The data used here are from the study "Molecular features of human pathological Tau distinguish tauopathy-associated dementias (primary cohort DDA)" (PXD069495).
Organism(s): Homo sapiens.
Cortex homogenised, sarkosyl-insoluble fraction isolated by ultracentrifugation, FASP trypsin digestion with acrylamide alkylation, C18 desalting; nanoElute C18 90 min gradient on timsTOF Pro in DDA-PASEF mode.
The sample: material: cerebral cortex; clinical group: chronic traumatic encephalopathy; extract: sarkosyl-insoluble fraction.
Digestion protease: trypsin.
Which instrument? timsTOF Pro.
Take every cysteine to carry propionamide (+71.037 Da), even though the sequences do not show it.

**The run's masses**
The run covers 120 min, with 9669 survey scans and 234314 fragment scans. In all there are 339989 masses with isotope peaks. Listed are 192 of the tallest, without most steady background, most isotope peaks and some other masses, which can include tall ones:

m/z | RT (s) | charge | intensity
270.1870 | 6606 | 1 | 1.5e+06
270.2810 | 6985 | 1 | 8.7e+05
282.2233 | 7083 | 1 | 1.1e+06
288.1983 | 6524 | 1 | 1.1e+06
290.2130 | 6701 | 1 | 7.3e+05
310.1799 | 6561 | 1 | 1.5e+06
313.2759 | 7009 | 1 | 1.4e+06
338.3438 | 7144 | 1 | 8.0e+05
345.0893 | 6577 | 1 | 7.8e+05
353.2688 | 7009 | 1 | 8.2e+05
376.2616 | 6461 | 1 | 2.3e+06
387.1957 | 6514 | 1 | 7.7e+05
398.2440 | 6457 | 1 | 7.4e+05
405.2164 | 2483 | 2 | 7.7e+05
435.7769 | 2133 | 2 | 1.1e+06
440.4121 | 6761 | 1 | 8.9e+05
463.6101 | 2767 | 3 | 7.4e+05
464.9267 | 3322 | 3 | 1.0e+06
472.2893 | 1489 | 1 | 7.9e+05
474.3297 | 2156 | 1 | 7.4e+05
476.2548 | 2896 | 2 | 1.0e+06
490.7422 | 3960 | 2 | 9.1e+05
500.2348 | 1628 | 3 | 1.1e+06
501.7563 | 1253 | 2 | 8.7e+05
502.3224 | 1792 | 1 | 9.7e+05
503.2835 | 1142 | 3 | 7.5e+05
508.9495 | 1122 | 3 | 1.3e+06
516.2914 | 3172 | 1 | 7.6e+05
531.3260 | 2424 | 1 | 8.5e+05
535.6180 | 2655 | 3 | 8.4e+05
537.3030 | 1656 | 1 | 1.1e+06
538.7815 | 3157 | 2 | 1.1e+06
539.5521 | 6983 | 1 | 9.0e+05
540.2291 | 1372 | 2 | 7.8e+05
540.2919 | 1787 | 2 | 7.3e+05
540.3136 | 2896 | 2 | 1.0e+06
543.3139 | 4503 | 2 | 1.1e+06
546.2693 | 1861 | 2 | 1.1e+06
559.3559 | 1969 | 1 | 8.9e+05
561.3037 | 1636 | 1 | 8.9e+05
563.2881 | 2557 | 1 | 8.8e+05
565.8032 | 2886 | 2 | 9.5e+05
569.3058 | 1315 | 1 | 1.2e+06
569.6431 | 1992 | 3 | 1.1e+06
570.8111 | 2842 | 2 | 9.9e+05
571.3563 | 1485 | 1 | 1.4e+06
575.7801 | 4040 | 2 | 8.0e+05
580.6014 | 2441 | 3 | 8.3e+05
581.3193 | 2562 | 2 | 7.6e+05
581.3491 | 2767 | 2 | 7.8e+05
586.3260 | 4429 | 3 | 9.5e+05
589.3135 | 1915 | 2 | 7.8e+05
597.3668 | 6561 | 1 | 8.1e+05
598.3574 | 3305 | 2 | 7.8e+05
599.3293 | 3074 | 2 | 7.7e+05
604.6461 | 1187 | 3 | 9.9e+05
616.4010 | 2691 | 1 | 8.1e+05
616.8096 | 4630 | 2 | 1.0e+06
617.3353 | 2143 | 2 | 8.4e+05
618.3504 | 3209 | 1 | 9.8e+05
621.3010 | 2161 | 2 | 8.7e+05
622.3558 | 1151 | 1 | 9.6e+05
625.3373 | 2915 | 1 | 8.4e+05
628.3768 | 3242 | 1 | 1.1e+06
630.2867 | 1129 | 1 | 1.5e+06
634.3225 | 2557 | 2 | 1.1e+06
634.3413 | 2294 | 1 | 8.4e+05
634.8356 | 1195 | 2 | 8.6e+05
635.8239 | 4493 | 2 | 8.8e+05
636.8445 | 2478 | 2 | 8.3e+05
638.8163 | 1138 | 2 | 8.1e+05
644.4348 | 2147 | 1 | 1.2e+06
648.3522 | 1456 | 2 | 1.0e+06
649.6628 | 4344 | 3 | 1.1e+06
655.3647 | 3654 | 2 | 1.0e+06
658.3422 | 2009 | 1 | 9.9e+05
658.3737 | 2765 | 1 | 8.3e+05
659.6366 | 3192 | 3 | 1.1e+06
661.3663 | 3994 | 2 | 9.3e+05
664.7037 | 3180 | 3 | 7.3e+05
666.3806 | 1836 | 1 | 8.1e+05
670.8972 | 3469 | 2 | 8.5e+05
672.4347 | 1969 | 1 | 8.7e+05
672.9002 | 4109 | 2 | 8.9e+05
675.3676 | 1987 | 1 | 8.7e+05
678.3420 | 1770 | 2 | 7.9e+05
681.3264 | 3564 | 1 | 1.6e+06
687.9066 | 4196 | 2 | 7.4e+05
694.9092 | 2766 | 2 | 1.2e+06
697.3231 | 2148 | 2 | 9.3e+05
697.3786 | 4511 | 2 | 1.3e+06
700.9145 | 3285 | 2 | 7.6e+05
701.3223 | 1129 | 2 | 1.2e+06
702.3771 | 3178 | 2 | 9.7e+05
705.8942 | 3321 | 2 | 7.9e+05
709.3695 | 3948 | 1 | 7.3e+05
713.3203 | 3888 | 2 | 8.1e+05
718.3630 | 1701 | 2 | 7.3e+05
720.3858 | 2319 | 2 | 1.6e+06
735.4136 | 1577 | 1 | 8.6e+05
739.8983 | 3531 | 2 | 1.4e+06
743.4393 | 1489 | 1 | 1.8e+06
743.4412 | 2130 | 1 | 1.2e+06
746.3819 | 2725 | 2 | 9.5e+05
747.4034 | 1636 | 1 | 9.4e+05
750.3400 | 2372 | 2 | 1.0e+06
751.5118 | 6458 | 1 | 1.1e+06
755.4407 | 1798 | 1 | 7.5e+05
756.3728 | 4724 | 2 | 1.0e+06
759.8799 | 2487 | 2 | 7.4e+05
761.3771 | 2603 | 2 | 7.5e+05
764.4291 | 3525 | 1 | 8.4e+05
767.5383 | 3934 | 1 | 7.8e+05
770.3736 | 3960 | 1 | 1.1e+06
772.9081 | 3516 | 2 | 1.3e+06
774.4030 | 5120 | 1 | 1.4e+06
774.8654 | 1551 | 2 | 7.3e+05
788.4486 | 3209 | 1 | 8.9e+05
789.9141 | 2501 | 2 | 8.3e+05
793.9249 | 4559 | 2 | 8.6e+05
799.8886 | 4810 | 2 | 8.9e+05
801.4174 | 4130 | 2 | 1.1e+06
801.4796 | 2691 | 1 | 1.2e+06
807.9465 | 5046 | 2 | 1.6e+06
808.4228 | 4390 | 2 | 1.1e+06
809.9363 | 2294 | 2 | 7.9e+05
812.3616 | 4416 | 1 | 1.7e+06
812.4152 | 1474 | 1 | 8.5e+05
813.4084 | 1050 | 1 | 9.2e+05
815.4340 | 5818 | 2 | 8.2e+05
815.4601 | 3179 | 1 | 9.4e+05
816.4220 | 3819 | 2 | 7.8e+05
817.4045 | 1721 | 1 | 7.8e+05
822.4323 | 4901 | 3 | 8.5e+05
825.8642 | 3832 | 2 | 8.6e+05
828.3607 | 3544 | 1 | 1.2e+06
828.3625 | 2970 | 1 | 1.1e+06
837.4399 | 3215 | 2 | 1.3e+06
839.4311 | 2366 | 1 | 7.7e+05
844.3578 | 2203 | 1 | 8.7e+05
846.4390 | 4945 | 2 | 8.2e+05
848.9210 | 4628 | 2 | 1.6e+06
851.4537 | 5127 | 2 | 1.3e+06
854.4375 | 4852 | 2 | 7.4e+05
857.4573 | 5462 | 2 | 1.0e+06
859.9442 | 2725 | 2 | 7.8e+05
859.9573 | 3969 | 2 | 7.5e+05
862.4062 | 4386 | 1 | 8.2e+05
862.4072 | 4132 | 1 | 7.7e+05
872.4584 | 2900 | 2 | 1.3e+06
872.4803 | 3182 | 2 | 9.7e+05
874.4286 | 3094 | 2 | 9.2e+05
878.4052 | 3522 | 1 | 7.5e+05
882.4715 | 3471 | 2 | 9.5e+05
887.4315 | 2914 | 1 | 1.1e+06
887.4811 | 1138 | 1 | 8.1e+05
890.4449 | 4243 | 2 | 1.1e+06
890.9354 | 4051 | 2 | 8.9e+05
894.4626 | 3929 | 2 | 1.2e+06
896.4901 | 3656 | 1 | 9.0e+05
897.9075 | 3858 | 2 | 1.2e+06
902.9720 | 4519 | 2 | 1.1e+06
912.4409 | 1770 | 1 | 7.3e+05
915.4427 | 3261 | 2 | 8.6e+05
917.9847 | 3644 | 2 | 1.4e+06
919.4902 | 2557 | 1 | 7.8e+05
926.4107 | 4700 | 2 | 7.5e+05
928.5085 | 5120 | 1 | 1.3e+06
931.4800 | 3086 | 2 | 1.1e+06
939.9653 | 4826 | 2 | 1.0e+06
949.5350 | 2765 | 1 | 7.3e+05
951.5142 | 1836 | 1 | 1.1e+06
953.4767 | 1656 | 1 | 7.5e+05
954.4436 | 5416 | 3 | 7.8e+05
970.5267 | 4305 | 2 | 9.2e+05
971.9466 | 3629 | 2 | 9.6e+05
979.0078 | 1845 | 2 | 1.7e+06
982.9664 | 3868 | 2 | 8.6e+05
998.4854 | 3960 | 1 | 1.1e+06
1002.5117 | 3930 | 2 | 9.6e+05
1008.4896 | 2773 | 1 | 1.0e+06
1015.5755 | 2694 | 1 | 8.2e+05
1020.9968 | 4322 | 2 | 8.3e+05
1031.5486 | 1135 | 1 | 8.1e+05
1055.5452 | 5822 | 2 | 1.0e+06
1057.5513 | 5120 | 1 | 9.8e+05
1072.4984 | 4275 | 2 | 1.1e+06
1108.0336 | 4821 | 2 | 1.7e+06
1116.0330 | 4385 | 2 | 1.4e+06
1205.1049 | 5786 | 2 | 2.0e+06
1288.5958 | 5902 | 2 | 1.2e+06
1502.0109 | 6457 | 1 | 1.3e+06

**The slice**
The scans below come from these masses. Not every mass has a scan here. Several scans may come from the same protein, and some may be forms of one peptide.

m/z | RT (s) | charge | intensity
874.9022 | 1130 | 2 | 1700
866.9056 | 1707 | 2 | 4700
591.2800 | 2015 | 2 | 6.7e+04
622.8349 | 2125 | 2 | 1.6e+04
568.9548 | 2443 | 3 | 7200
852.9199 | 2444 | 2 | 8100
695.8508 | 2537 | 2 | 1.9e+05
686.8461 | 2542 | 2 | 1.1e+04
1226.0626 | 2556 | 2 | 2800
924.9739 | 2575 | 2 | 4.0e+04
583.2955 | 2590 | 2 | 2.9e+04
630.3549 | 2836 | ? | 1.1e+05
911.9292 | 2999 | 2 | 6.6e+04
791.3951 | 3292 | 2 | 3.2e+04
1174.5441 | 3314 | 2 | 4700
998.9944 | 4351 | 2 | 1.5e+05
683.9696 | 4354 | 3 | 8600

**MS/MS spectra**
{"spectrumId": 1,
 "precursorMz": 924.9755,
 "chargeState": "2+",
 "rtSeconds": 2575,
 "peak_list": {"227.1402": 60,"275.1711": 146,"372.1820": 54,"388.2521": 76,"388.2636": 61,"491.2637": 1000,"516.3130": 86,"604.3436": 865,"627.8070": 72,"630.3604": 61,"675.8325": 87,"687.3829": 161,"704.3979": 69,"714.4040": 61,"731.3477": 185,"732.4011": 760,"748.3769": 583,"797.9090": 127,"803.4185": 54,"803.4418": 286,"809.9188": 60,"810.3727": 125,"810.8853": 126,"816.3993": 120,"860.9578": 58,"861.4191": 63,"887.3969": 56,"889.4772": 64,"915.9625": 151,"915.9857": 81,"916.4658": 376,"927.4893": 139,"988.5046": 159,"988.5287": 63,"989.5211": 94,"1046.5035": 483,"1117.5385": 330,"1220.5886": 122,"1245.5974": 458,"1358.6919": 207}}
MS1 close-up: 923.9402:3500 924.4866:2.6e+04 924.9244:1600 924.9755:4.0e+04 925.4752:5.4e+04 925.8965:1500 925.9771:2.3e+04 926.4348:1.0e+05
Fragment matches: -
Leading candidate: unidentified

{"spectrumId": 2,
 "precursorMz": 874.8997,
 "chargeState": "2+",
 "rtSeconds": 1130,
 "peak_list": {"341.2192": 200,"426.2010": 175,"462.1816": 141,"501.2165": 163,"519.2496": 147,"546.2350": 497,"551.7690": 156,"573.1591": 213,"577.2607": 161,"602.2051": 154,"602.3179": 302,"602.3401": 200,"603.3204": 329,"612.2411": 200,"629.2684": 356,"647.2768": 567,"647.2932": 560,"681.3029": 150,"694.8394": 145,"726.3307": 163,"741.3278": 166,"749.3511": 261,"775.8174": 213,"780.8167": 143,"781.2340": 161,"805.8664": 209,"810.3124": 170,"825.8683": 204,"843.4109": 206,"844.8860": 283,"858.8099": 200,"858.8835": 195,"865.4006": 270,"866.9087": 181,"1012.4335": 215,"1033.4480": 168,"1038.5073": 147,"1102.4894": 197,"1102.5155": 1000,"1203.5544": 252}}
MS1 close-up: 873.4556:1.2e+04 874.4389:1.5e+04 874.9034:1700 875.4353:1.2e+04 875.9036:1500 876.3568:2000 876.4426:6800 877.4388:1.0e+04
Fragment matches:
602.3179	y5
749.3511	y6 +M(+15.99)
1102.5155	y9 +PQQ
551.7690	y9^2
1203.5544	y10 +T
694.8394	y12^2 +NA
546.2350	b5
647.2768	b6 +T
629.2684	b6-H2O
726.3307	b7-H2O
501.2165	internal PQQM(+15.99)
Leading candidate: CSVNATPQQM(+15.99)PQTEK - 90%
From: Presequence protease, mitochondrial (PITRM1, Q5JRX3)

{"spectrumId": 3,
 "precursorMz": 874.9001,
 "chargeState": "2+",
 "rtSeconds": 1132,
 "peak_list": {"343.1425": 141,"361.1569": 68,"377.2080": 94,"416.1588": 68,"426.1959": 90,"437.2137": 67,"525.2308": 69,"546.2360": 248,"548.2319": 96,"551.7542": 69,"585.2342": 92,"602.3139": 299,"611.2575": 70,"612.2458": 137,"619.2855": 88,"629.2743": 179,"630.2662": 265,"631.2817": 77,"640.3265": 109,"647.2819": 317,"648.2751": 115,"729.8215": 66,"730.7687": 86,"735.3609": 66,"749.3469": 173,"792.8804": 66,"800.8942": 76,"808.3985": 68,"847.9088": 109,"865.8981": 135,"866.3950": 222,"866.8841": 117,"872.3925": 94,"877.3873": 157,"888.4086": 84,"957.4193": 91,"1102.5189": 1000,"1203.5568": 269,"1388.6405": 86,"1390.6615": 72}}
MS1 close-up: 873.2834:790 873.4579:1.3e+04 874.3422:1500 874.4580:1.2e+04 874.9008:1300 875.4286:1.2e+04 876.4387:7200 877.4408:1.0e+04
The same precursor as scan 2 and at about the same time. Shared peaks include that scan's b5, b6, y5, y6, y9 and y10.
Fragment matches:
377.2080	y3 +TEK
602.3139	y5 +PQ
749.3469	y6 +M(+15.99)
1102.5189	y9 +PQQ
551.7542	y9^2
1203.5568	y10 +T
1388.6405	y12 +NA
361.1569	b3 +CSV
546.2360	b5 +NA
647.2819	b6 +T
872.3925	b8 +PQ
735.3609	y13-H2O^2
343.1425	b3-H2O
629.2743	b6-H2O
630.2662	b6-NH3
619.2855	a6
865.8981	precursor-H2O^2
866.3950	precursor-NH3^2
Leading candidate: CSVNATPQQM(+15.99)PQTEK - 99%
From: Presequence protease, mitochondrial (PITRM1, Q5JRX3)

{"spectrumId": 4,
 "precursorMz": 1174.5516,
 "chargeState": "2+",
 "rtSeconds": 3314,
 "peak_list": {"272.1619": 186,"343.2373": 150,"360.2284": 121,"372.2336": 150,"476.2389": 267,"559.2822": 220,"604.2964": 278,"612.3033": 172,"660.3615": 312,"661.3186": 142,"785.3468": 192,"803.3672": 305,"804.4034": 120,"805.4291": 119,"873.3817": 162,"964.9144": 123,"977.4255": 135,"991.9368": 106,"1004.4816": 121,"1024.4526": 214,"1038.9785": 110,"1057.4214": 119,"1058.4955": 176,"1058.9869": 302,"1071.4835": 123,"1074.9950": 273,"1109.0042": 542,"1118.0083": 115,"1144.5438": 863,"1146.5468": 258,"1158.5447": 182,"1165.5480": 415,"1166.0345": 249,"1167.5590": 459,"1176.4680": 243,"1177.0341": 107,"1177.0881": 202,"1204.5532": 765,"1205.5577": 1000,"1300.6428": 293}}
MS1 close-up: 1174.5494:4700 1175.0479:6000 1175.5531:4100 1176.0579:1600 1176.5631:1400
Fragment matches:
476.2389	y4
604.2964	y5 +Q
804.4034	y7 +SL
1144.5438	y11
1300.6428	y12 +R
1038.9785	y19^2
272.1619	b3 +SLA
803.3672	b7
977.4255	b9 +SS
1204.5532	b11 +AR
1058.4955	b20^2
1109.0042	b21^2 +T
785.3468	b7-H2O
1165.5480	precursor-H2O^2
1166.0345	precursor-NH3^2
1205.5577	b11 iso1
Leading candidate: SLAVCEESSARPGGESLQDQTL - 90%
From: Isoform 2 of cAMP-regulated phosphoprotein 21 (ARPP21, Q9UBL0-2)

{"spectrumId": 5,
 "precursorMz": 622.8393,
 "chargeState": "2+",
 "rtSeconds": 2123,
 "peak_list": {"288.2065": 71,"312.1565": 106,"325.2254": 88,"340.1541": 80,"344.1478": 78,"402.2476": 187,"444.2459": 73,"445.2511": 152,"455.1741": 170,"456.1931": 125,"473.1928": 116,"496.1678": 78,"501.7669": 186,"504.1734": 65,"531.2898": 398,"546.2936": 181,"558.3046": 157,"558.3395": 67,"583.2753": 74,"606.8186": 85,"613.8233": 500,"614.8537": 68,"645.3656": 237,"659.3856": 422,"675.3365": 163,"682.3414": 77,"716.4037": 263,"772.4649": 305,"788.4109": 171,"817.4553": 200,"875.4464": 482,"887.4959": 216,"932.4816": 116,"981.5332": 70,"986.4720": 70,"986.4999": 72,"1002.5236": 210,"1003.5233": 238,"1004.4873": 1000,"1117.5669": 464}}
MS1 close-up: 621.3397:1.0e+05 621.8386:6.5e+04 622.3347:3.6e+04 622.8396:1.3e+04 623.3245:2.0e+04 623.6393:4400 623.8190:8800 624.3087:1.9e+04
Fragment matches:
288.2065	y2 +LR
402.2476	y3 +N
531.2898	y4 +E
659.3856	y5 +K
772.4649	y6 +L
887.4959	y7 +D
444.2459	y7^2
1002.5236	y8 +D
501.7669	y8^2
558.3046	y9^2 +L
473.1928	b4
340.1541	b3-H2O
455.1741	b4-H2O
613.8233	precursor-H2O^2
344.1478	internal LDD
1003.5233	y8 iso1
Leading candidate: ELDDLKENLR - 90%
From: Basal body-orientation factor 1 (BBOF1, Q8ND07)
Probably co-isolated: KIESLEEEIR (2+), giving y4 546.2936, y5 675.3365, y7 875.4464, y8 1004.4873

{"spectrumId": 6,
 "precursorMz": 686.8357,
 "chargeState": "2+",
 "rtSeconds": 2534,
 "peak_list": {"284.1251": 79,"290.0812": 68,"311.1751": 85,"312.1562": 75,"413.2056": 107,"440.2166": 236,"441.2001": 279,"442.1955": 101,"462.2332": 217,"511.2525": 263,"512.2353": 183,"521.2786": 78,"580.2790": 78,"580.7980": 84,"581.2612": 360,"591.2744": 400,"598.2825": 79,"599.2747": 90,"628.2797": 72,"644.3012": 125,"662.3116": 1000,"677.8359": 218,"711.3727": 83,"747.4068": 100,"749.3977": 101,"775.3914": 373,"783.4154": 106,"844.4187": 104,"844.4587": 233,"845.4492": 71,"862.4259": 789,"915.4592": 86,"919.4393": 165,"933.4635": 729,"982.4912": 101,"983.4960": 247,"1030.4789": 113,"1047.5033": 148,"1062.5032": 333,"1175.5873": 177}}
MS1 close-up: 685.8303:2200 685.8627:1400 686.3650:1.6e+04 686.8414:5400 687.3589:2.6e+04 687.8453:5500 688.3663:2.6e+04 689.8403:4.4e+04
Fragment matches: -
Leading candidate: unknown

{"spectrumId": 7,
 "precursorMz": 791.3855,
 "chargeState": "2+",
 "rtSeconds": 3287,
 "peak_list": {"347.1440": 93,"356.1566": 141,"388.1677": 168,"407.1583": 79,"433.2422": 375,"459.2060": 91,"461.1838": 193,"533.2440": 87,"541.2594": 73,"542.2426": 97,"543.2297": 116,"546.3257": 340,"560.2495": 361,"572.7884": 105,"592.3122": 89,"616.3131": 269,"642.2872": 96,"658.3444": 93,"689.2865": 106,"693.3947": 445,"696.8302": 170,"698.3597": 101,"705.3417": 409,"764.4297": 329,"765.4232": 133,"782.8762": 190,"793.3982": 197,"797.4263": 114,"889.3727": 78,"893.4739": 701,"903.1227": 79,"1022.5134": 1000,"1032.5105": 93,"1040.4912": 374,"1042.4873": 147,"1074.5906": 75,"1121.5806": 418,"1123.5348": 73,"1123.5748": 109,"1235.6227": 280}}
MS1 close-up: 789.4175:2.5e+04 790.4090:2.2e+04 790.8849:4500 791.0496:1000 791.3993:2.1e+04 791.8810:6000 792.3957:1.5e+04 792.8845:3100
Fragment matches:
433.2422	y4
546.3257	y5 +I
693.3947	y6 +F
764.4297	y7 +A
893.4739	y8 +E
1022.5134	y9 +E
1121.5806	y10 +V
1235.6227	y11 +N
705.3417	y12^2 +C
347.1440	b3 +TAC
461.1838	b4 +N
560.2495	b5 +V
689.2865	b6 +E
889.3727	b8 +EA
696.8302	y12-NH3^2
542.2426	b5-H2O
543.2297	b5-NH3
782.8762	precursor-NH3^2
388.1677	internal CNV
459.2060	internal ACNV
Leading candidate: TACNVEEAFINTAK - 99%
From: Ras-related protein Rab-2B (RAB2B, Q8WUD1)

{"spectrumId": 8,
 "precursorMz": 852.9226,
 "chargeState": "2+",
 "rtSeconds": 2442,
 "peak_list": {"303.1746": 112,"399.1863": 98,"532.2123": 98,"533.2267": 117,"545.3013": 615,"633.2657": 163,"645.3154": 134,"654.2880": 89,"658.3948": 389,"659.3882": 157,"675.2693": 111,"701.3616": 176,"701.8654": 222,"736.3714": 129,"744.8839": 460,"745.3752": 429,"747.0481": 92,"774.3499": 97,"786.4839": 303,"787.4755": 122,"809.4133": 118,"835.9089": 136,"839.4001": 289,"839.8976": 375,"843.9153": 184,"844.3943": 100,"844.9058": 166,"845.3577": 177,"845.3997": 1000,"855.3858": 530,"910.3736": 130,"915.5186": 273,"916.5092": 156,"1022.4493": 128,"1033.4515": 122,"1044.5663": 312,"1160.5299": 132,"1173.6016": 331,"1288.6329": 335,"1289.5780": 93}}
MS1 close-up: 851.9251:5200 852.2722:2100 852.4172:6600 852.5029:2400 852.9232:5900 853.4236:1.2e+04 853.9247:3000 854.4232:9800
Fragment matches:
303.1746	y2 +QR
545.3013	y4 +EL
658.3948	y5 +L
786.4839	y6 +K
915.5186	y7 +E
1044.5663	y8 +E
1173.6016	y9 +E
1288.6329	y10 +D
701.3616	y11^2 +L
744.8839	y12^2 +S
809.4133	y13^2 +E
1160.5299	b10
1289.5780	b11 +E
736.3714	y12-NH3^2
399.1863	b4-H2O
843.9153	precursor-H2O^2
844.3943	precursor-NH3^2
701.8654	y11^2 iso1
Leading candidate: SESLDEEEKLELQR - 99%
From: Isoform 2 of cAMP-regulated phosphoprotein 21 (ARPP21, Q9UBL0-2) (or a close relative)

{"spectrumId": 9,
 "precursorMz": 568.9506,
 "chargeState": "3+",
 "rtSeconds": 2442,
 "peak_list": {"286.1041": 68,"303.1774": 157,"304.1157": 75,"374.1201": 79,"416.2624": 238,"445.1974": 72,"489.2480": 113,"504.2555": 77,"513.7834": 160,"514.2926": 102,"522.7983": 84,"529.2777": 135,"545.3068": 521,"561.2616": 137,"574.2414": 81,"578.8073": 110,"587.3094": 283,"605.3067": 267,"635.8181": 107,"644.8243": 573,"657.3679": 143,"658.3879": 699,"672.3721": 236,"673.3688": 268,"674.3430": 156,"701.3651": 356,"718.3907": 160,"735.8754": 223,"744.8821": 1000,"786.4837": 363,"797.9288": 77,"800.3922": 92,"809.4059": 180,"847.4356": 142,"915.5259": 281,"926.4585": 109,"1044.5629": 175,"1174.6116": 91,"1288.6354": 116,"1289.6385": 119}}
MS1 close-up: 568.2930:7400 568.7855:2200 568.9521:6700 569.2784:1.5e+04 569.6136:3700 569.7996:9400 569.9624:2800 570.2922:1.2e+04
Same neutral mass as scan 8, at another charge and at about the same time. Shared peaks include that scan's y5, y6, y7, y8, y10, y11^2, y12^2 and y13^2.
Fragment matches:
303.1774	y2 +QR
416.2624	y3 +L
545.3068	y4 +E
658.3879	y5 +L
786.4837	y6 +K
915.5259	y7 +E
1044.5629	y8 +E
587.3094	y9^2 +E
1288.6354	y10 +D
644.8243	y10^2
701.3651	y11^2 +L
744.8821	y12^2 +S
809.4059	y13^2 +E
304.1157	b3 +SES
513.7834	y8-H2O^2
635.8181	y10-H2O^2
735.8754	y12-H2O^2
800.3922	y13-H2O^2
286.1041	b3-H2O
374.1201	internal DEE
1289.6385	y10 iso1
Leading candidate: SESLDEEEKLELQR - 99%
From: Isoform 2 of cAMP-regulated phosphoprotein 21 (ARPP21, Q9UBL0-2) (or a close relative)

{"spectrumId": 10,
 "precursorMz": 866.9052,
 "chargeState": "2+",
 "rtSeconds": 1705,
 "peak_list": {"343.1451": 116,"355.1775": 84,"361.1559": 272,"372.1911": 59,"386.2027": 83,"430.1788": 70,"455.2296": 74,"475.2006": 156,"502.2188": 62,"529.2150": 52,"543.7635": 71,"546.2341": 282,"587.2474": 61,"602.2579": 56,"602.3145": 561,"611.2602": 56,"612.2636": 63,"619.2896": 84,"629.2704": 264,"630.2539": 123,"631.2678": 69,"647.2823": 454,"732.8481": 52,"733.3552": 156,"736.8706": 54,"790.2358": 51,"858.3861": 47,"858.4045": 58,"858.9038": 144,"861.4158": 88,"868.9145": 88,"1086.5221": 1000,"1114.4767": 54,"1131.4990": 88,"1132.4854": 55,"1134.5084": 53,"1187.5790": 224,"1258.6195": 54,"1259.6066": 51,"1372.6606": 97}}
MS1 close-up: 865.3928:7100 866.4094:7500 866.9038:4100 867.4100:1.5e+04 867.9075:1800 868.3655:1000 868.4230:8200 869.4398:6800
Against scan 2, the neutral mass is about 15.99 Da lighter. The peaks in common include scan 2's b5, b6 and y5. Shifted by that mass, divided by the ion's charge: that scan's y6 to 733.3552, y9 to 1086.5221, y9^2 to 543.7635, y10 to 1187.5790.
Fragment matches:
602.3145	y5
733.3552	y6 +M
861.4158	y7 +Q
1086.5221	y9 +PQ
543.7635	y9^2
1187.5790	y10 +T
1258.6195	y11 +A
1372.6606	y12 +N
361.1559	b3 +CSV
475.2006	b4 +N
546.2341	b5 +A
647.2823	b6 +T
1131.4990	b10
343.1451	b3-H2O
529.2150	b5-NH3
629.2704	b6-H2O
630.2539	b6-NH3
1114.4767	b10-NH3
619.2896	a6
858.3861	precursor-NH3^2
372.1911	internal SVNA
386.2027	internal VNAT
455.2296	internal TPQQ
Leading candidate: CSVNATPQQMPQTEK - 99%
From: Presequence protease, mitochondrial (PITRM1, Q5JRX3)

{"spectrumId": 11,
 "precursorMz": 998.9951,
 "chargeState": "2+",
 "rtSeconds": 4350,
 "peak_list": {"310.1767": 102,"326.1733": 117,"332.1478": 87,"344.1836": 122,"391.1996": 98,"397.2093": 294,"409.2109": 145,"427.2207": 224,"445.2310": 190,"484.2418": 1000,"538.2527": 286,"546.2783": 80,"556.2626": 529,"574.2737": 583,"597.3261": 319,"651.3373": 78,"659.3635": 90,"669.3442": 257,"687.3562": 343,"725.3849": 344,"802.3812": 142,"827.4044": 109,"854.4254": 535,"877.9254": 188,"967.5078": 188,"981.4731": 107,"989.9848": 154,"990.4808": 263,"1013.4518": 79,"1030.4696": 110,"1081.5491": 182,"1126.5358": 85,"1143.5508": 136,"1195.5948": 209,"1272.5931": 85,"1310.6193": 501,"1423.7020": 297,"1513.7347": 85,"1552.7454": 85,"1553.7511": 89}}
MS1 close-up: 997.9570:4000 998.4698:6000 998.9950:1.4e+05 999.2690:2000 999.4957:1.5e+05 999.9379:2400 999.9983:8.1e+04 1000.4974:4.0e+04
Fragment matches:
310.1767	y2 +YK
397.2093	y3 +S
484.2418	y4 +S
597.3261	y5 +I
725.3849	y6 +Q
854.4254	y7 +E
967.5078	y8 +I
1081.5491	y9 +N
1195.5948	y10 +N
1310.6193	y11 +D
1423.7020	y12 +I
1552.7454	y13 +E
827.4044	y14^2 +T
877.9254	y15^2 +T
344.1836	b3 +ELT
445.2310	b4 +T
574.2737	b5 +E
687.3562	b6 +I
802.3812	b7 +D
1030.4696	b9 +NN
1143.5508	b10 +I
1272.5931	b11 +E
1513.7347	b13 +QI
326.1733	b3-H2O
427.2207	b4-H2O
556.2626	b5-H2O
669.3442	b6-H2O
1013.4518	b9-NH3
1126.5358	b10-NH3
546.2783	a5
659.3635	a6
989.9848	precursor-H2O^2
990.4808	precursor-NH3^2
332.1478	internal TTE
1553.7511	y13 iso1
Leading candidate: ELTTEIDNNIEQISSYK - 99%
From: Keratin, type I cytoskeletal 10 (KRT10, P13645) (or a close relative), a common contaminant

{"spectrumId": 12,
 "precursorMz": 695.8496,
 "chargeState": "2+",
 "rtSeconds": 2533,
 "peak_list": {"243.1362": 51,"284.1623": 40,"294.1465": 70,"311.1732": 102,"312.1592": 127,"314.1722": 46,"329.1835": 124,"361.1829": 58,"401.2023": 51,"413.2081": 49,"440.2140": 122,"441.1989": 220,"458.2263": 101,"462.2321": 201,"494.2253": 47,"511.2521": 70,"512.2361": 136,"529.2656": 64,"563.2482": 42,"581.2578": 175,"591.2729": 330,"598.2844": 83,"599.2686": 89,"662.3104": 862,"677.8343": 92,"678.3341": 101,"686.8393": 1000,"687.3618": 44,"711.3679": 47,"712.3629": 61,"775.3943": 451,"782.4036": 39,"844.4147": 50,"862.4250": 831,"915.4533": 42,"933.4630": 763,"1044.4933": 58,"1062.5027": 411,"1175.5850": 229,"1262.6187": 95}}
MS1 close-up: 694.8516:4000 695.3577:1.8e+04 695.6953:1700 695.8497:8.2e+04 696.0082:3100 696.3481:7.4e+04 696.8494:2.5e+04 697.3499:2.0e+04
Fragment matches:
361.1829	y3 +EGR
462.2321	y4 +T
591.2729	y5 +E
662.3104	y6 +A
775.3943	y7 +L
862.4250	y8 +S
933.4630	y9 +A
1062.5027	y10 +E
1175.5850	y11 +L
1262.6187	y12 +S
329.1835	b3 +QSL
458.2263	b4 +E
529.2656	b5 +A
844.4147	y8-H2O
915.4533	y9-H2O
1044.4933	y10-H2O
311.1732	b3-H2O
312.1592	b3-NH3
440.2140	b4-H2O
441.1989	b4-NH3
511.2521	b5-H2O
512.2361	b5-NH3
598.2844	b6-H2O
599.2686	b6-NH3
711.3679	b7-H2O
712.3629	b7-NH3
782.4036	b8-H2O
686.8393	precursor-H2O^2
243.1362	internal LE
314.1722	internal LEA
401.2023	internal SLEA
Leading candidate: QSLEASLAETEGR - 99%
From: Keratin, type I cytoskeletal 10 (KRT10, P13645) (or a close relative), a common contaminant

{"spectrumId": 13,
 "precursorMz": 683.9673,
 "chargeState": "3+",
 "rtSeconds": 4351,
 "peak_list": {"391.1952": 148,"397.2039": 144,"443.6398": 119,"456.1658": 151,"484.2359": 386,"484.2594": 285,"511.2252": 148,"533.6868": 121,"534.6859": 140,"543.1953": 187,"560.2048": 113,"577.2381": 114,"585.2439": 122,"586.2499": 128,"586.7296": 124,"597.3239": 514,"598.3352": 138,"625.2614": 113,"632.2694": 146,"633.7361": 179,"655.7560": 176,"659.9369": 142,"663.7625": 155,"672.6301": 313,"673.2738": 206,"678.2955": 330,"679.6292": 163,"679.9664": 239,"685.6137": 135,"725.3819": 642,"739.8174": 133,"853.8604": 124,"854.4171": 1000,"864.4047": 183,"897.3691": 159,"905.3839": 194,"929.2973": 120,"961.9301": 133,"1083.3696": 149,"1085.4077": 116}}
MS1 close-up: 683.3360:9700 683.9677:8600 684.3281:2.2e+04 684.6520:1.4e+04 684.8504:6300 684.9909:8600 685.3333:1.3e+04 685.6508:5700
Fragment matches:
397.2039	y3 +SYK
484.2359	y4 +S
597.3239	y5 +I
725.3819	y6 +Q
854.4171	y7 +E
484.2594	y8^2 +I
853.8604	y14^2
1083.3696	b9
678.2955	precursor-NH3^3
Leading candidate: ELTTEIDNNIEQISSYK with an iron(III) ion in place of three protons (+52.911 Da) (unlocalised) - 40%; or other - 60%
From: Keratin, type I cytoskeletal 10 (KRT10, P13645) (or a close relative), a common contaminant, if the peptide is right

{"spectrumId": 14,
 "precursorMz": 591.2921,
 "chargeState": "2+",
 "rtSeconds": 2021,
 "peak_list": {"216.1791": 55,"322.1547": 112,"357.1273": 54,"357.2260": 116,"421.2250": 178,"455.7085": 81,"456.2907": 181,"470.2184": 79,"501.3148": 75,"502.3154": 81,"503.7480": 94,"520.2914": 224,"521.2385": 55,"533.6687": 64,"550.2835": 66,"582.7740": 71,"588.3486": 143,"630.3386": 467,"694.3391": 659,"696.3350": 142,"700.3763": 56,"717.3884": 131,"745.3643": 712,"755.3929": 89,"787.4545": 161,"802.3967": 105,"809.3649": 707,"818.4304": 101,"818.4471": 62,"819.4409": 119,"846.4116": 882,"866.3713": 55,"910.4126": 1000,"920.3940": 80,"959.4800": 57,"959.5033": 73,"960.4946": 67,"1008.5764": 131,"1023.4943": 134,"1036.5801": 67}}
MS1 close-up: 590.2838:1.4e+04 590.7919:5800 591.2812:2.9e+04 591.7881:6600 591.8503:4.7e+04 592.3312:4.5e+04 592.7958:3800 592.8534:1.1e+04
Fragment matches:
322.1547	y2 +M(+15.99)R
421.2250	y3 +V
520.2914	y4 +V
694.3391	y5 +C
809.3649	y6 +D
910.4126	y7 +T
455.7085	y7^2
1023.4943	y8 +L
357.2260	y3-CH4SO
456.2907	y4-CH4SO
630.3386	y5-CH4SO
745.3643	y6-CH4SO
846.4116	y7-CH4SO
959.5033	y8-CH4SO
582.7740	precursor-NH3^2
Leading candidate: GTLTDCVVM(+15.99)R - 99%
From: Heterogeneous nuclear ribonucleoprotein A1 (HNRNPA1, P09651) (or a close relative)

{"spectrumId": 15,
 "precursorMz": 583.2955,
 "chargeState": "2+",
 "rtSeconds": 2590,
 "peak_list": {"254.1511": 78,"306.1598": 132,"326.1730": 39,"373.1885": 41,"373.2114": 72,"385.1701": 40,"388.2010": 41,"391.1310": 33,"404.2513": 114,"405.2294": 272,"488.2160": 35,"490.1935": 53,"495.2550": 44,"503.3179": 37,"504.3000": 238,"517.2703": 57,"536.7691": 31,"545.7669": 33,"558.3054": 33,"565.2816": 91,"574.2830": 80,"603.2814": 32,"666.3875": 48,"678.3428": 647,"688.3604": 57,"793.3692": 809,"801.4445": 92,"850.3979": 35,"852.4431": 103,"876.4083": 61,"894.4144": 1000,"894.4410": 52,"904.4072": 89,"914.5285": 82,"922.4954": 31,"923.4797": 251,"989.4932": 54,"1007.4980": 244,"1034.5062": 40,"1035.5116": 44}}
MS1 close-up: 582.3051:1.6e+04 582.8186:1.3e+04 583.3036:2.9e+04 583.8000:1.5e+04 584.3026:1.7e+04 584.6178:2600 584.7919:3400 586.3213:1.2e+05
Compared with scan 14, the neutral mass is about 15.99 Da lighter. Moved by the same mass: scan 14's y2 to 306.1598, y3 to 405.2294, y4 to 504.3000, y5 to 678.3428, y6 to 793.3692.
Fragment matches:
306.1598	y2 +MR
405.2294	y3 +V
504.3000	y4 +V
678.3428	y5 +C
793.3692	y6 +D
894.4144	y7 +T
1007.4980	y8 +L
373.2114	b4
388.2010	y3-NH3
876.4083	y7-H2O
989.4932	y8-H2O
495.2550	y8-H2O^2
545.7669	y9-H2O^2
254.1511	b3-H2O
574.2830	precursor-H2O^2
373.1885	internal CVV
391.1310	internal TDC
488.2160	internal DCVV
490.1935	internal TDCV
Leading candidate: GTLTDCVVMR - 99%
From: Heterogeneous nuclear ribonucleoprotein A1 (HNRNPA1, P09651) (or a close relative)

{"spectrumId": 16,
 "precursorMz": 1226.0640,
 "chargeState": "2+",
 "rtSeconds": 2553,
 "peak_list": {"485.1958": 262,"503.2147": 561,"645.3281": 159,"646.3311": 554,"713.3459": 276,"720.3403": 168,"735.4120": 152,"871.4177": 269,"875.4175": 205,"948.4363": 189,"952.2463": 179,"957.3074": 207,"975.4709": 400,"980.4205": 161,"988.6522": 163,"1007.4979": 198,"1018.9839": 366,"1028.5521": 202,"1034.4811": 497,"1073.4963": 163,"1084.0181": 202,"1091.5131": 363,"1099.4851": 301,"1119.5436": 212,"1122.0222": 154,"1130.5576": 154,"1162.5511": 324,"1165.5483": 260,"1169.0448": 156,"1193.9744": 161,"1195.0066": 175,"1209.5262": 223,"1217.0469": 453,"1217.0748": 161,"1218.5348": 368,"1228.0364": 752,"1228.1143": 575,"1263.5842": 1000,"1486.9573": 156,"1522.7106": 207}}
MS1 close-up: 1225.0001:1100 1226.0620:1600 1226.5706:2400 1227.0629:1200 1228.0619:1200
Fragment matches:
645.3281	y6
1034.4811	y11
1091.5131	y12 +G
1162.5511	y13 +A
1263.5842	y14 +T
1522.7106	y17 +STA
1169.0448	y25^2
503.2147	b5
713.3459	b7 +PI
1073.4963	y12-H2O
485.1958	b5-H2O
1099.4851	b11-H2O
1217.0469	precursor-H2O^2
Leading candidate: NTAESPISESTATAGSGSSANLDAGR - 90%
From: NHS-like protein 2 (NHSL2, Q5HYW2)

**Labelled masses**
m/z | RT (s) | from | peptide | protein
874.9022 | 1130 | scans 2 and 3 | CSVNATPQQM(+15.99)PQTEK | PITRM1
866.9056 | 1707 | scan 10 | CSVNATPQQMPQTEK | PITRM1
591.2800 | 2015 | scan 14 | GTLTDCVVM(+15.99)R | HNRNPA1 (or a close relative)
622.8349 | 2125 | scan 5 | ELDDLKENLR | BBOF1
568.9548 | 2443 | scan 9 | SESLDEEEKLELQR | ARPP21 (or a close relative)
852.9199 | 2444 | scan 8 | SESLDEEEKLELQR | ARPP21 (or a close relative)
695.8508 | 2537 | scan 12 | QSLEASLAETEGR | KRT10 (or a close relative), a contaminant
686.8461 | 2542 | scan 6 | not assigned | -
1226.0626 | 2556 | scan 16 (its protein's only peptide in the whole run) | NTAESPISESTATAGSGSSANLDAGR | NHSL2 (rests on one peptide)
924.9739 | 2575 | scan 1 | not assigned | -
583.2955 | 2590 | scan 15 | GTLTDCVVMR | HNRNPA1 (or a close relative)
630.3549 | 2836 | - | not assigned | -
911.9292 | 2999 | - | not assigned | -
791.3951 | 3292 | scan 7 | TACNVEEAFINTAK | RAB2B
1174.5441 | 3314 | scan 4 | SLAVCEESSARPGGESLQDQTL | ARPP21
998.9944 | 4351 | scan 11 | ELTTEIDNNIEQISSYK | KRT10 (or a close relative), a contaminant
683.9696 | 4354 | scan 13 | ELTTEIDNNIEQISSYK with an iron(III) ion in place of three protons (+52.911 Da) (unlocalised) (only a guess) | KRT10 (or a close relative), a contaminant, if the peptide is right

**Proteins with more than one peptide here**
- Scans 4, 8 and 9: 2 peptides of Isoform 2 of cAMP-regulated phosphoprotein 21 (ARPP21, Q9UBL0-2). These scans cover residues 31-44 and 68-89 of its 89 residues. 1 of the peptides could also come from a close relative.
- Scans 11 and 12: 2 peptides of Keratin, type I cytoskeletal 10 (KRT10, P13645), a common contaminant. These scans cover residues 346-362 and 387-399 of its 584 residues. Scan 13 may belong here too.